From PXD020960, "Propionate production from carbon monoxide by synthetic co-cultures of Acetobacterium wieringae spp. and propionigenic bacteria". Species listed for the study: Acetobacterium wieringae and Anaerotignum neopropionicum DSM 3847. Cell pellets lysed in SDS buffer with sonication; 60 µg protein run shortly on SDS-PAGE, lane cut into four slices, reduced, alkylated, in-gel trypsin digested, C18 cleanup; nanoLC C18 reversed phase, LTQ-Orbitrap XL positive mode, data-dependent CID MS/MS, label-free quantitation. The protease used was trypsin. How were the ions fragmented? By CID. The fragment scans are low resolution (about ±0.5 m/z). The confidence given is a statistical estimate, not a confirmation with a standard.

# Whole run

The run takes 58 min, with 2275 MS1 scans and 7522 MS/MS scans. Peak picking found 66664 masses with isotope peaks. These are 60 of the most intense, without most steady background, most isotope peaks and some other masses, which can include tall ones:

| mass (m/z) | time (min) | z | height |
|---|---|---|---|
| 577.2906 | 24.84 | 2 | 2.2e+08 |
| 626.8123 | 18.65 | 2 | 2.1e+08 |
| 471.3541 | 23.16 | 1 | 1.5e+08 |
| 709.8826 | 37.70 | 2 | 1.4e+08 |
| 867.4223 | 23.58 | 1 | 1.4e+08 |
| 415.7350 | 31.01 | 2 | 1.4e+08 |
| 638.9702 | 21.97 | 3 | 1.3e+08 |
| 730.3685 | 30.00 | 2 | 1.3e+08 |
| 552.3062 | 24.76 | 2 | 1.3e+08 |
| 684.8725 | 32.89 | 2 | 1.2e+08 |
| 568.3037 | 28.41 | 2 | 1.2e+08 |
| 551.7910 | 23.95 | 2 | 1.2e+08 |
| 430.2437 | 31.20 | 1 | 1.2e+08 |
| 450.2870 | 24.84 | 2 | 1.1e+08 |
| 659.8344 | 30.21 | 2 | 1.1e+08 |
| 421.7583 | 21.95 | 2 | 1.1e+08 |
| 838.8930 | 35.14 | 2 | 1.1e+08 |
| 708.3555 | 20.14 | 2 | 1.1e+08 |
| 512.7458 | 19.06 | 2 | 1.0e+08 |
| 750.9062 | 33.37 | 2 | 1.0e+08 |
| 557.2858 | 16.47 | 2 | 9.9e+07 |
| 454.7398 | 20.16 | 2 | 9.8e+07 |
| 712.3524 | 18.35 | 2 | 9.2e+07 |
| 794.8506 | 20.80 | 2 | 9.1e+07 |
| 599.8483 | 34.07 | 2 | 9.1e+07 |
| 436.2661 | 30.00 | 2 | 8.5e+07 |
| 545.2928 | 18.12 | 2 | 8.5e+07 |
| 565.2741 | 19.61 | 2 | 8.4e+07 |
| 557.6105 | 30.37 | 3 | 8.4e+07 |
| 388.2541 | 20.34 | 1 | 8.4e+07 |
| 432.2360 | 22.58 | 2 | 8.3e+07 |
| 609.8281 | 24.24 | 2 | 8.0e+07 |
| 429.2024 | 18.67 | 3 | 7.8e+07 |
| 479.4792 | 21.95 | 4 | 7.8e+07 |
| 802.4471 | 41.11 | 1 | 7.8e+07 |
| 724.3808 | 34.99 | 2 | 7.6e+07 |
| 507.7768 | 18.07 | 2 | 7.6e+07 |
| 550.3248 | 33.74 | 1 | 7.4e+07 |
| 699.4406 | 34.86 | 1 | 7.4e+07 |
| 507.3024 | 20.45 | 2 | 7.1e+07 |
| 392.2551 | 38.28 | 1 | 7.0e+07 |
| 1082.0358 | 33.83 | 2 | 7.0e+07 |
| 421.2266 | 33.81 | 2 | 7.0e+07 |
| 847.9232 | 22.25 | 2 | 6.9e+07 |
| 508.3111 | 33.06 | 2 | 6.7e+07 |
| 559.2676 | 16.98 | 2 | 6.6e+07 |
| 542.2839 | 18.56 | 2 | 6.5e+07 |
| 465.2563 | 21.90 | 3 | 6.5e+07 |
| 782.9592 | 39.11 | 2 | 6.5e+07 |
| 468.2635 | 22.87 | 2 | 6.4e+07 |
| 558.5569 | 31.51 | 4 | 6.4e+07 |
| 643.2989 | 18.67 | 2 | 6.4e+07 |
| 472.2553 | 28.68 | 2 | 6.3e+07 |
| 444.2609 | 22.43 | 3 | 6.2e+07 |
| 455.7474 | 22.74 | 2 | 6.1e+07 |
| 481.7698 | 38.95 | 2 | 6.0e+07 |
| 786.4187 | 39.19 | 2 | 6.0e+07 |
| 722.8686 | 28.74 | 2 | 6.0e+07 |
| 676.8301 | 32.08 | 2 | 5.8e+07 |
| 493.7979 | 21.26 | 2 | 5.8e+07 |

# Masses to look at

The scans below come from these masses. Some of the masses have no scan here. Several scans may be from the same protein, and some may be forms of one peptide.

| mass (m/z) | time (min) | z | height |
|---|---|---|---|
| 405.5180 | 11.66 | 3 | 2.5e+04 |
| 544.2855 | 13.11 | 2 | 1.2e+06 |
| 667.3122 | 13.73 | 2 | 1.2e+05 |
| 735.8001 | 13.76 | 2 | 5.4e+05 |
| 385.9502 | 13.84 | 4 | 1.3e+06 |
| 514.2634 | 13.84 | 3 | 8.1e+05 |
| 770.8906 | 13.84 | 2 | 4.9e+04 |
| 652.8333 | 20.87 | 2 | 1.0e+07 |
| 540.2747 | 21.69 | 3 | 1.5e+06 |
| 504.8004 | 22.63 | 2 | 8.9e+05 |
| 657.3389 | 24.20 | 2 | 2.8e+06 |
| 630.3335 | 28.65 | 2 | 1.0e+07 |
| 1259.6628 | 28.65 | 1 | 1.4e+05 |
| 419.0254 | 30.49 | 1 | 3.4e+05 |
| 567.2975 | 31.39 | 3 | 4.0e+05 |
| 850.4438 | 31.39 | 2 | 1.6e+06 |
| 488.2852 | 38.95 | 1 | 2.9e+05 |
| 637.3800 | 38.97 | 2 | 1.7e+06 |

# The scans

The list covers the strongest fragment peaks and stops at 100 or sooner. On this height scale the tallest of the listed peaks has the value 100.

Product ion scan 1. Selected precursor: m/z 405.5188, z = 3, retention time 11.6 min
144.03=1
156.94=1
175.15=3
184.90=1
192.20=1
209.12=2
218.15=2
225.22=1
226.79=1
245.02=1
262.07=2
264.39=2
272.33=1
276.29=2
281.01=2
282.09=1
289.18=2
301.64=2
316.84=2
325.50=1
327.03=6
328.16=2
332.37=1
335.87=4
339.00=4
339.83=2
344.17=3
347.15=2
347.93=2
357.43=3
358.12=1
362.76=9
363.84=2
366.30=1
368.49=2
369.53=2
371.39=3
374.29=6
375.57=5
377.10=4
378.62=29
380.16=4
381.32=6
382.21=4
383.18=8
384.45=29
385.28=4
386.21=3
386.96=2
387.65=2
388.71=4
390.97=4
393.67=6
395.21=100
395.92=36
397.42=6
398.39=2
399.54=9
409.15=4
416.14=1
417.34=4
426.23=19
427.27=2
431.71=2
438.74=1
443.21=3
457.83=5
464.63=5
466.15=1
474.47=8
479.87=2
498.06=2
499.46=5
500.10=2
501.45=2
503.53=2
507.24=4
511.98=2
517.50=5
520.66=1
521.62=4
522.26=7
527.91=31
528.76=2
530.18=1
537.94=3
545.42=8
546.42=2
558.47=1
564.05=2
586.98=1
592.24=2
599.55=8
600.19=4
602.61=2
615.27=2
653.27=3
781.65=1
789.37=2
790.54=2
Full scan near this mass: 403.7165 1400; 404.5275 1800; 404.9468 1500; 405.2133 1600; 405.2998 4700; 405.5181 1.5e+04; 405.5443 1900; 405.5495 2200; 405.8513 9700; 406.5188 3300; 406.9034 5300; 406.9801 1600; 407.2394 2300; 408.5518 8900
Top hit: unassigned

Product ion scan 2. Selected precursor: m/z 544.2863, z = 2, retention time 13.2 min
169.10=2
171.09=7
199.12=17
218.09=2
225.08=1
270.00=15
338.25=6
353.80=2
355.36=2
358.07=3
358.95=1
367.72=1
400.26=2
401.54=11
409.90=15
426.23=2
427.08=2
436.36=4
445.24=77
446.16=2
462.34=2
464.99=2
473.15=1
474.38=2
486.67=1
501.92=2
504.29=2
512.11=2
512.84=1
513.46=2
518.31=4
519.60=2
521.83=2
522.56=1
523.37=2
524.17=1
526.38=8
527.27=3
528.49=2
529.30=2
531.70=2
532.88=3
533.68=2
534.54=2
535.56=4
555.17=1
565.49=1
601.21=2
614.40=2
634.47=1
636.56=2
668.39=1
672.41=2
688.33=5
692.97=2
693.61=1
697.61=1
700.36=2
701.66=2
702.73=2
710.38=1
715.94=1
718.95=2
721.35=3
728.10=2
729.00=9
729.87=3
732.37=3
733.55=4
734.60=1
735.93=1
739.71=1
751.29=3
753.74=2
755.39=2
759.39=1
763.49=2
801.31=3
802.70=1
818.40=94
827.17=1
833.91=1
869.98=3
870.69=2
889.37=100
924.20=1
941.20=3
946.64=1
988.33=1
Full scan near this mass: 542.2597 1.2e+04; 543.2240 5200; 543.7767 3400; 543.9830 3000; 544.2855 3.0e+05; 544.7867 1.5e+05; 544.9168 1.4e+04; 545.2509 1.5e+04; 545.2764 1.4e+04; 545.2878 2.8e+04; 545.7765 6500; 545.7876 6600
Top hit: VVAPSTAEDAK
P(correct): 0.99
Fragment annotation: 218.09 (y2) | 721.35 (y7) | 818.40 (y8) | 409.90 (y8^2) | 889.37 (y9) | 445.24 (y9^2) | 199.12 (b2) | 270.00 (b3) | 755.39 (b8) | 941.20 (b10) | 801.31 (y8-NH3) | 171.09 (a2)

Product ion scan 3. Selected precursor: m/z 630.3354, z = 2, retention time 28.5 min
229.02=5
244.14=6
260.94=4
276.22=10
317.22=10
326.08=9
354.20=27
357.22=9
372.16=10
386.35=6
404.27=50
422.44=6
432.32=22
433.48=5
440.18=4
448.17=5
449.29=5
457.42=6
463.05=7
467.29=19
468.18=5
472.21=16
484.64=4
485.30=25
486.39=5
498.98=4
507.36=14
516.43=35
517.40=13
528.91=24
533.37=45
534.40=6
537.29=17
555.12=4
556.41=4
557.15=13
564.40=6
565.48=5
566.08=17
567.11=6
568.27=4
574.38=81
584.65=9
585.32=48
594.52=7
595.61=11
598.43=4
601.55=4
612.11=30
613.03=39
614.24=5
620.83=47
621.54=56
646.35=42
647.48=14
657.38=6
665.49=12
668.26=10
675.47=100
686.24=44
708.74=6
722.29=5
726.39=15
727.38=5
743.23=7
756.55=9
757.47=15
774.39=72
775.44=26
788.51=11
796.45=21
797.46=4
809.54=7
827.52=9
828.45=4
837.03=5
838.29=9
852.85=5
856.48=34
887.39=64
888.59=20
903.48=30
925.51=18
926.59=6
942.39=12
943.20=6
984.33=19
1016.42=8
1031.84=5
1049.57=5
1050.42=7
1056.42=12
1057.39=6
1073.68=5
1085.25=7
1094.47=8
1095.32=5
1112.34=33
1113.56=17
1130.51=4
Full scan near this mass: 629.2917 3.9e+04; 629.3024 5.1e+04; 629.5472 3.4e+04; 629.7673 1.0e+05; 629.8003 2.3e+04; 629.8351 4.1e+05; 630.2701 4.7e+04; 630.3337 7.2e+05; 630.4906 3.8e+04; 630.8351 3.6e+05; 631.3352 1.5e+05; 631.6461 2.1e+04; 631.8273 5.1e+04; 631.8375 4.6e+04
Top hit: DIQDITGIQTR
P(correct): 0.99
Fragment annotation: 276.22 (y2) | 404.27 (y3) | 574.38 (y5) | 675.47 (y6) | 788.51 (y7) | 903.48 (y8) | 516.43 (y9^2) | 357.22 (b3) | 472.21 (b4) | 585.32 (b5) | 686.24 (b6) | 856.48 (b8) | 556.41 (y5-H2O) | 657.38 (y6-H2O) | 668.26 (b6-H2O) | 726.39 (b7-NH3) | 621.54 (precursor-H2O^2) | 727.38 (b7-NH3+i)

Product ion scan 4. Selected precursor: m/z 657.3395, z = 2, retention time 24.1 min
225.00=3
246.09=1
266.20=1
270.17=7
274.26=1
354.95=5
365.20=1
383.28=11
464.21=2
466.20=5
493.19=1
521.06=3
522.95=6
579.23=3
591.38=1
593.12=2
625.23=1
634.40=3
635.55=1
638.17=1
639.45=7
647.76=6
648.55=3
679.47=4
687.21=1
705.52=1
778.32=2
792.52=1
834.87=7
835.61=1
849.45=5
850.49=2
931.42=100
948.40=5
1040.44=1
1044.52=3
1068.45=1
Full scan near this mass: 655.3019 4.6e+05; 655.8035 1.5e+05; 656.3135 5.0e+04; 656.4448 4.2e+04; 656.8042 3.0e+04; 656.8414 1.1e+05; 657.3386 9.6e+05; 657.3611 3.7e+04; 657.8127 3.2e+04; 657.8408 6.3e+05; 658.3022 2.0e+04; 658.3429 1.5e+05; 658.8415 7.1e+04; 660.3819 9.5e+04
Top hit: GVLIPENETDAR
P(correct): 0.99
Fragment annotation: 931.42 (y8) | 466.20 (y8^2) | 1044.52 (y9) | 522.95 (y9^2) | 579.23 (y10^2) | 270.17 (b3) | 383.28 (b4)

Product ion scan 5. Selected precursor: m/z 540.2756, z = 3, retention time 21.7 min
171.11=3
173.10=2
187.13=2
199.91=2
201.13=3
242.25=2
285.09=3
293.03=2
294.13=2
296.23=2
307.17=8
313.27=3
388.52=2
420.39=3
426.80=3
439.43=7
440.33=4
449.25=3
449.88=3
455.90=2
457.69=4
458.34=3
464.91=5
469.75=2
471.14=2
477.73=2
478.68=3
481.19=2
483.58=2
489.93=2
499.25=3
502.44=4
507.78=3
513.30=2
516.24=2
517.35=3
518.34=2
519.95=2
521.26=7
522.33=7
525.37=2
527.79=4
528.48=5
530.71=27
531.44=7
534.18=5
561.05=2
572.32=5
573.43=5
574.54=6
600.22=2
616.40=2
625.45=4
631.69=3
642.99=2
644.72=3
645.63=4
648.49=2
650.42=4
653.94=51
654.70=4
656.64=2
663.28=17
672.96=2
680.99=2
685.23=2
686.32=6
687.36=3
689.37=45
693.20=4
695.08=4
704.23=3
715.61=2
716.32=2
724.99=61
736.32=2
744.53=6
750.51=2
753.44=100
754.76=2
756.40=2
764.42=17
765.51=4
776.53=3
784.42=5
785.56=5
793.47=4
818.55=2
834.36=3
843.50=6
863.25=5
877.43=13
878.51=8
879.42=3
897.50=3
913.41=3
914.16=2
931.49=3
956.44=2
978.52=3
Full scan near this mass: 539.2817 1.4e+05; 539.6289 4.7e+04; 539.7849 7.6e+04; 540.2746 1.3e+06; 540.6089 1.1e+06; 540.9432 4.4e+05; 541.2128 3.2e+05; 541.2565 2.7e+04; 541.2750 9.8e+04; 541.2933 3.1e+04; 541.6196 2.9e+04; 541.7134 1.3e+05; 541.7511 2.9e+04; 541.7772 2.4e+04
Top hit: IGAAGEKESIENLC(+57.02)K
P(correct): 0.99
Fragment annotation: 307.17 (y2) | 663.28 (y5) | 776.53 (y6) | 653.94 (y11^2) | 689.37 (y12^2) | 724.99 (y13^2) | 753.44 (y14^2) | 171.11 (b2) | 242.25 (b3) | 313.27 (b4) | 499.25 (b6) | 756.40 (b8) | 843.50 (b9) | 956.44 (b10)

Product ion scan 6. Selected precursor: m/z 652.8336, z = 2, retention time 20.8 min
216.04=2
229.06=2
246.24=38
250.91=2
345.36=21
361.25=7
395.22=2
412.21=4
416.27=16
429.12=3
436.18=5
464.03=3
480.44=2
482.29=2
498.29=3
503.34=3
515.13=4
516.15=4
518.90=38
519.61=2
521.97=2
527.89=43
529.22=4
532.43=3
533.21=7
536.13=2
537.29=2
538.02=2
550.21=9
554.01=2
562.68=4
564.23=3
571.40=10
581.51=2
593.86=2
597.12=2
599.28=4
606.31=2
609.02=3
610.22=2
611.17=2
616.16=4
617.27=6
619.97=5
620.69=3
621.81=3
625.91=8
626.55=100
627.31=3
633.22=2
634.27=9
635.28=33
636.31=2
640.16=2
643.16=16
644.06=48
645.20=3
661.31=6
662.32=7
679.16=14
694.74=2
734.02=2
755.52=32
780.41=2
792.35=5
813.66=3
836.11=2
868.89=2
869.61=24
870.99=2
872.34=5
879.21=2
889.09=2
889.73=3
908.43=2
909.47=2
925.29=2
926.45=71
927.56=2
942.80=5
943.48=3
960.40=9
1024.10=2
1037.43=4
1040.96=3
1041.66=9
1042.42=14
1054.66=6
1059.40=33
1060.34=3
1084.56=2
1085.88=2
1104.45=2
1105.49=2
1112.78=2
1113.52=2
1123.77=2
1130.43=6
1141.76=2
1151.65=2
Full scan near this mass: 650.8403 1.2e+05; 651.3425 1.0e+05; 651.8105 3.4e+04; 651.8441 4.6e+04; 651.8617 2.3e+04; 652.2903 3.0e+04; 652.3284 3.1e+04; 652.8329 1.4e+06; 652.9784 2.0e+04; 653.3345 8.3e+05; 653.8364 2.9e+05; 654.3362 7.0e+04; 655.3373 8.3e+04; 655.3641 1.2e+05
Top hit: YSQGNEPLAVAR
P(correct): 0.99
Fragment annotation: 246.24 (y2) | 345.36 (y3) | 416.27 (y4) | 529.22 (y5) | 626.55 (y6) | 755.52 (y7) | 869.61 (y8) | 926.45 (y9) | 1054.66 (y10) | 527.89 (y10^2) | 571.40 (y11^2) | 436.18 (b4) | 550.21 (b5) | 679.16 (b6) | 960.40 (b9) | 1059.40 (b10) | 1130.43 (b11) | 518.90 (y10-H2O^2) | 361.25 (b3-H2O) | 533.21 (b5-NH3) | 661.31 (b6-H2O) | 662.32 (b6-NH3) | 872.34 (b8-NH3) | 943.48 (b9-NH3) | 1041.66 (b10-H2O) | 1042.42 (b10-NH3) | 644.06 (precursor-H2O^2) | 927.56 (y9+i) | 1060.34 (b10+i)

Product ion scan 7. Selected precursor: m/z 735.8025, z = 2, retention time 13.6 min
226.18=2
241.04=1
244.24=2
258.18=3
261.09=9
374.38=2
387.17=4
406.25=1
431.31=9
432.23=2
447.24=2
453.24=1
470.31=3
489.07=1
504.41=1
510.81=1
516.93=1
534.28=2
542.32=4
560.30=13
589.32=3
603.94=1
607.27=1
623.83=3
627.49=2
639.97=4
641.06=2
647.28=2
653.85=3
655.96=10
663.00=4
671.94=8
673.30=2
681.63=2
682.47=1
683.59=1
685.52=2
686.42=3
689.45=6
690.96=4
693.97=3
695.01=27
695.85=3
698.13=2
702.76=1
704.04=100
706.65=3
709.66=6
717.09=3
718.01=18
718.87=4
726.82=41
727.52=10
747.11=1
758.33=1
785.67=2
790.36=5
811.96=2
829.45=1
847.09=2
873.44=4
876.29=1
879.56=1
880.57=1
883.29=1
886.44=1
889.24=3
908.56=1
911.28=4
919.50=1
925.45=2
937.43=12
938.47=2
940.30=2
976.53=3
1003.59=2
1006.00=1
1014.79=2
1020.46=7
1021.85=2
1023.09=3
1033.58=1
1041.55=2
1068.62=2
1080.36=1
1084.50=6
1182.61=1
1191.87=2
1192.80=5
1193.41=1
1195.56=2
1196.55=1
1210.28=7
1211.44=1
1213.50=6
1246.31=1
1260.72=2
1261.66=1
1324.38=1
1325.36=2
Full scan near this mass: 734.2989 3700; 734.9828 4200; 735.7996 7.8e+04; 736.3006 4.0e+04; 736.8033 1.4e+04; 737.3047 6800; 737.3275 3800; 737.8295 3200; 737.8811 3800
Top hit: C(+57.02)PEM(+15.99)M(+15.99)TEEGLNK
P(correct): 0.99
Fragment annotation: 261.09 (y2) | 431.31 (y4) | 560.30 (y5) | 689.45 (y6) | 790.36 (y7) | 937.43 (y8) | 1084.50 (y9) | 1213.50 (y10) | 655.96 (y11^2) | 258.18 (b2) | 387.17 (b3) | 911.28 (b7) | 542.32 (y5-H2O) | 726.82 (precursor-H2O^2) | 727.52 (precursor-NH3^2) | 432.23 (y4+i) | 938.47 (y8+i)

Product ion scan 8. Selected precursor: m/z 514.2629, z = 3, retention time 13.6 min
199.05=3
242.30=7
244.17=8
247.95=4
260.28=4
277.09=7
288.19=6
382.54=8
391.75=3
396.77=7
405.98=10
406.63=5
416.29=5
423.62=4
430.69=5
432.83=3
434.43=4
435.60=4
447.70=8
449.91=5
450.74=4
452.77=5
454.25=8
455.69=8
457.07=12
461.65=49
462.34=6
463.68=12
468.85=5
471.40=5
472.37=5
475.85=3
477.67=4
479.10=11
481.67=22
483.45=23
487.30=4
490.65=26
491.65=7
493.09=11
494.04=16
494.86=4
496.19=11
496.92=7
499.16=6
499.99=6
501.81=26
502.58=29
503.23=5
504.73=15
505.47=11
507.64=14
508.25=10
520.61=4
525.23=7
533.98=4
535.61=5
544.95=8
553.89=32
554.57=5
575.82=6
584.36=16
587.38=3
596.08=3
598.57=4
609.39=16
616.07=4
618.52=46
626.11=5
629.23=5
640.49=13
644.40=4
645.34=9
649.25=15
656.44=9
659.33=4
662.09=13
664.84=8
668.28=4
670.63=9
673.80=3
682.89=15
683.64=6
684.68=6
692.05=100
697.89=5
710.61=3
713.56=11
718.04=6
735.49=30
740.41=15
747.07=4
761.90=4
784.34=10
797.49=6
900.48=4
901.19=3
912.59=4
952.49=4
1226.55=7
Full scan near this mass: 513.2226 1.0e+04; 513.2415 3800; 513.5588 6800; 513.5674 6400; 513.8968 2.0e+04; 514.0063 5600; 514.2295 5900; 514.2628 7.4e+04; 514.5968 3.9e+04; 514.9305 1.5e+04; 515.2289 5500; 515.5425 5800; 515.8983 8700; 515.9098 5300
Top hit: ASFEGHKAETPAAPK
P(correct): 0.99
Fragment annotation: 244.17 (y2) | 483.45 (y5) | 584.36 (y6) | 713.56 (y7) | 912.59 (y9) | 457.07 (y9^2) | 553.89 (y11^2) | 618.52 (y12^2) | 692.05 (y13^2) | 461.65 (y13^3) | 735.49 (y14^2) | 649.25 (b13^2) | 544.95 (y11-H2O^2) | 609.39 (y12-H2O^2) | 405.98 (b8-H2O^2) | 640.49 (b13-H2O^2)

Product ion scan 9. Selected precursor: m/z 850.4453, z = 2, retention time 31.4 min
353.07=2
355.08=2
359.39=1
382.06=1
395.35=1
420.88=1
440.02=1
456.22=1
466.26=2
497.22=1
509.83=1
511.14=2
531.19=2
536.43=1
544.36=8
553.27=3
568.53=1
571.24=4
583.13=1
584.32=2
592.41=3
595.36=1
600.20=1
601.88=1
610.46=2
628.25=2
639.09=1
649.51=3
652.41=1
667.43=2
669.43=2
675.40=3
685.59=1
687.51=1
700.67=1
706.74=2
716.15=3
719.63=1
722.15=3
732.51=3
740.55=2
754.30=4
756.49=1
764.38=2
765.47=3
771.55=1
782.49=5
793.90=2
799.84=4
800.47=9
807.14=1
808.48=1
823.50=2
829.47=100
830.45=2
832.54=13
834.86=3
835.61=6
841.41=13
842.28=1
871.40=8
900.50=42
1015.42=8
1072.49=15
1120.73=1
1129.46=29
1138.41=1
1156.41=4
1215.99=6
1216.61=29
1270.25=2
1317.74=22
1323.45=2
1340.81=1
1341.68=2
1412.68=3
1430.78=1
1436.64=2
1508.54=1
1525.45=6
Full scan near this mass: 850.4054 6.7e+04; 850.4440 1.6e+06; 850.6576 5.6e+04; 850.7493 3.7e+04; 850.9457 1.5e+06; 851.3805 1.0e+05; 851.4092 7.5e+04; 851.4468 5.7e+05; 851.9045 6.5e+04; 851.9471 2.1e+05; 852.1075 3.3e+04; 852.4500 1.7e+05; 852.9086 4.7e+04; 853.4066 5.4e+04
Top hit: IGVLTSGGDAPGMNAAIR
P(correct): 0.99
Fragment annotation: 544.36 (y5) | 675.40 (y6) | 732.51 (y7) | 829.47 (y8) | 900.50 (y9) | 1015.42 (y10) | 1072.49 (y11) | 1129.46 (y12) | 1216.61 (y13) | 1317.74 (y14) | 716.15 (y15^2) | 765.47 (y16^2) | 793.90 (y17^2) | 571.24 (b6) | 800.47 (b9) | 871.40 (b10) | 1156.41 (b13) | 466.26 (b5-H2O) | 553.27 (b6-H2O) | 610.46 (b7-H2O) | 782.49 (b9-H2O) | 841.41 (precursor-H2O^2) | 830.45 (y8+i)

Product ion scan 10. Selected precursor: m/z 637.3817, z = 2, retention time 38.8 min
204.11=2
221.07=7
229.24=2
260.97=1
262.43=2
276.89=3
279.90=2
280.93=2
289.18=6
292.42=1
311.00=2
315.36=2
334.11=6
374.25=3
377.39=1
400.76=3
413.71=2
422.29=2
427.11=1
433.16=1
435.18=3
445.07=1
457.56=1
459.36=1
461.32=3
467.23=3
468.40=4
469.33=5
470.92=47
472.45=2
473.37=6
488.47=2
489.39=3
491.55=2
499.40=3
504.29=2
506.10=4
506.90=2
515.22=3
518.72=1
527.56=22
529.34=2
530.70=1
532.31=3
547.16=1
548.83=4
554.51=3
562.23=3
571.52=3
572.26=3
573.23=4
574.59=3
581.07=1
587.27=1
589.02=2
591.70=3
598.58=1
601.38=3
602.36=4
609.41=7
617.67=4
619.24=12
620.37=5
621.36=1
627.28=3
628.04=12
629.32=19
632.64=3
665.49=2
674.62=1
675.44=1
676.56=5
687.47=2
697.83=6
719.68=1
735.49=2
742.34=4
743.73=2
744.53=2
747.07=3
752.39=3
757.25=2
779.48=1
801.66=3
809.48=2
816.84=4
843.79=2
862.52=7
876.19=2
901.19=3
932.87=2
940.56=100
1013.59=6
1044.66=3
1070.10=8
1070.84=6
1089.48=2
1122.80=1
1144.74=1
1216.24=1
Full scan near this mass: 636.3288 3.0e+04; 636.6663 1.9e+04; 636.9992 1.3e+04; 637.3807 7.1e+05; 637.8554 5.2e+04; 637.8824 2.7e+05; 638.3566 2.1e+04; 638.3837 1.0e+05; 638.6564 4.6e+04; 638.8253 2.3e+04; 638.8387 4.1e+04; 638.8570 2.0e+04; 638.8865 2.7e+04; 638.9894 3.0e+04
Top hit: YGIPTLGVVAVGK
P(correct): 0.99
Fragment annotation: 204.11 (y2) | 374.25 (y4) | 473.37 (y5) | 572.26 (y6) | 629.32 (y7) | 742.34 (y8) | 940.56 (y10) | 470.92 (y10^2) | 527.56 (y11^2) | 221.07 (b2) | 334.11 (b3) | 532.31 (b5) | 627.28 (b6-H2O) | 628.04 (precursor-H2O^2)

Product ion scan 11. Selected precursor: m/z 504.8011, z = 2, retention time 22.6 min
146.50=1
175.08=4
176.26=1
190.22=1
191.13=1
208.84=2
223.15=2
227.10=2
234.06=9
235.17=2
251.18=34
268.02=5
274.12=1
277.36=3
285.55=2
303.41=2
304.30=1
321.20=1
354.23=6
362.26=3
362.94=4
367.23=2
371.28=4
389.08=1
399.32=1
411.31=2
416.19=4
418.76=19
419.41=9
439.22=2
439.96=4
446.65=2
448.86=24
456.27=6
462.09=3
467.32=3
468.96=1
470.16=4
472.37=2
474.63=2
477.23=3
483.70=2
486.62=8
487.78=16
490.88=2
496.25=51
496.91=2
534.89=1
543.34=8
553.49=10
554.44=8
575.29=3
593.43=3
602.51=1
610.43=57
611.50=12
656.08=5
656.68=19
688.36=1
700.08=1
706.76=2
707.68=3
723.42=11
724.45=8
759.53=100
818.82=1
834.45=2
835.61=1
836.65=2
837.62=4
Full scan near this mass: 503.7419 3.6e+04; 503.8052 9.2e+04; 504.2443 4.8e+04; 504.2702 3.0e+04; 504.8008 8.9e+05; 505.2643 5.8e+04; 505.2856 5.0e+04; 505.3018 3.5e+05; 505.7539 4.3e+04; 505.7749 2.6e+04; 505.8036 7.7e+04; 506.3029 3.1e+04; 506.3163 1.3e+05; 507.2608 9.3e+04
Top hit: ATILGHLQR
P(correct): 0.99
Fragment annotation: 175.08 (y1) | 416.19 (y3) | 553.49 (y4) | 610.43 (y5) | 723.42 (y6) | 362.26 (y6^2) | 418.76 (y7^2) | 456.27 (b5) | 593.43 (b6) | 834.45 (b8) | 575.29 (b6-H2O) | 371.28 (a4) | 496.25 (precursor-H2O^2) | 611.50 (y5+i) | 835.61 (b8+i)

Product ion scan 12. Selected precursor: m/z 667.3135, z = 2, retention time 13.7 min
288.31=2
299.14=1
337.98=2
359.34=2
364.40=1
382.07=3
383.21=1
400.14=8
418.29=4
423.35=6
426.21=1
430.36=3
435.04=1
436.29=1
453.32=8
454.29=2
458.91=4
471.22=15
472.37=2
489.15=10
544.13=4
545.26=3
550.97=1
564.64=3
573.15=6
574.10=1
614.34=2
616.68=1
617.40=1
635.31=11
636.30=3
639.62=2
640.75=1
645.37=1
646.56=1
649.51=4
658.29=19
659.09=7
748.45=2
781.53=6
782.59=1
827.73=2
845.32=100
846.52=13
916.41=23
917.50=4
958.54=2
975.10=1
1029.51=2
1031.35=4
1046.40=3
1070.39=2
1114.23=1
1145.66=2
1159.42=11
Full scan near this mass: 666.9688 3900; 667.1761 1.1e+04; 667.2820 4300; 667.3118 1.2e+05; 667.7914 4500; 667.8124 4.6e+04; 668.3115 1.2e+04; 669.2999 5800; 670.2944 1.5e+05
Top hit: TSGGDAPGM(+15.99)NAAIR
P(correct): 0.99
Fragment annotation: 359.34 (y3) | 430.36 (y4) | 544.13 (y5) | 748.45 (y7) | 845.32 (y8) | 423.35 (y8^2) | 916.41 (y9) | 458.91 (y9^2) | 1031.35 (y10) | 573.15 (y12^2) | 418.29 (b5) | 489.15 (b6) | 1046.40 (b12) | 1159.42 (b13) | 400.14 (b5-H2O) | 471.22 (b6-H2O) | 658.29 (precursor-H2O^2) | 472.37 (b6-H2O+i) | 846.52 (y8+i) | 917.50 (y9+i)

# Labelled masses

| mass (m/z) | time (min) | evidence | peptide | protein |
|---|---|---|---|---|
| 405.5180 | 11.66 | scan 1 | unknown | - |
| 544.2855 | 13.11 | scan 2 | VVAPSTAEDAK | 2-oxoisovalerate dehydrogenase subunit beta (A0A136WCW5) |
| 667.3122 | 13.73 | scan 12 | TSGGDAPGM(+15.99)NAAIR | pfkA |
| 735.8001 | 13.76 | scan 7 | C(+57.02)PEM(+15.99)M(+15.99)TEEGLNK | pfkA |
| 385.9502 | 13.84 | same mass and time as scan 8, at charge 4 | ASFEGHKAETPAAPK | Single-stranded DNA-binding protein (A0A136WI26) |
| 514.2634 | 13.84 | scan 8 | ASFEGHKAETPAAPK | Single-stranded DNA-binding protein (A0A136WI26) |
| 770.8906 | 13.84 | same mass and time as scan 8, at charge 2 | ASFEGHKAETPAAPK | Single-stranded DNA-binding protein (A0A136WI26) |
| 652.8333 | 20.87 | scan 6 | YSQGNEPLAVAR | Single-stranded DNA-binding protein (A0A136WI26) |
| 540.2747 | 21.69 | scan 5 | IGAAGEKESIENLC(+57.02)K | Putative aldolase LsrF (A0A136WIJ7) |
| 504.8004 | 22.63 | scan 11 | ATILGHLQR | pfkA |
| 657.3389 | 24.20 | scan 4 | GVLIPENETDAR | purD |
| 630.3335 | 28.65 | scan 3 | DIQDITGIQTR | pfkA |
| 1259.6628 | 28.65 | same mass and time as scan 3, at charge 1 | DIQDITGIQTR | pfkA |
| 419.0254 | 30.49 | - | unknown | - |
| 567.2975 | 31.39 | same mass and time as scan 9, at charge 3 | IGVLTSGGDAPGMNAAIR | pfkA |
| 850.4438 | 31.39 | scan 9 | IGVLTSGGDAPGMNAAIR | pfkA |
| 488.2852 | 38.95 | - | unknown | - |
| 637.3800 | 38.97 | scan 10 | YGIPTLGVVAVGK | Putative aldolase LsrF (A0A136WIJ7) |

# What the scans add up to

- Scans 3, 7, 9, 11 and 12: 5 peptides of ATP-dependent 6-phosphofructokinase (pfkA, A0A136WEC8, Anaerotignum neopropionicum). These scans cover residues 9-26, 78-89 and 240-259 of its 326 residues.
- Scans 5 and 10: 2 peptides of Putative aldolase LsrF (lsrF_1, A0A136WIJ7, Anaerotignum neopropionicum). These scans cover residues 146-160 and 168-180 of its 294 residues.
- Scans 6 and 8: 2 peptides of Single-stranded DNA-binding protein (ssbA_1, A0A136WI26, Anaerotignum neopropionicum). These scans cover residues 18-29 and 107-121 of its 143 residues.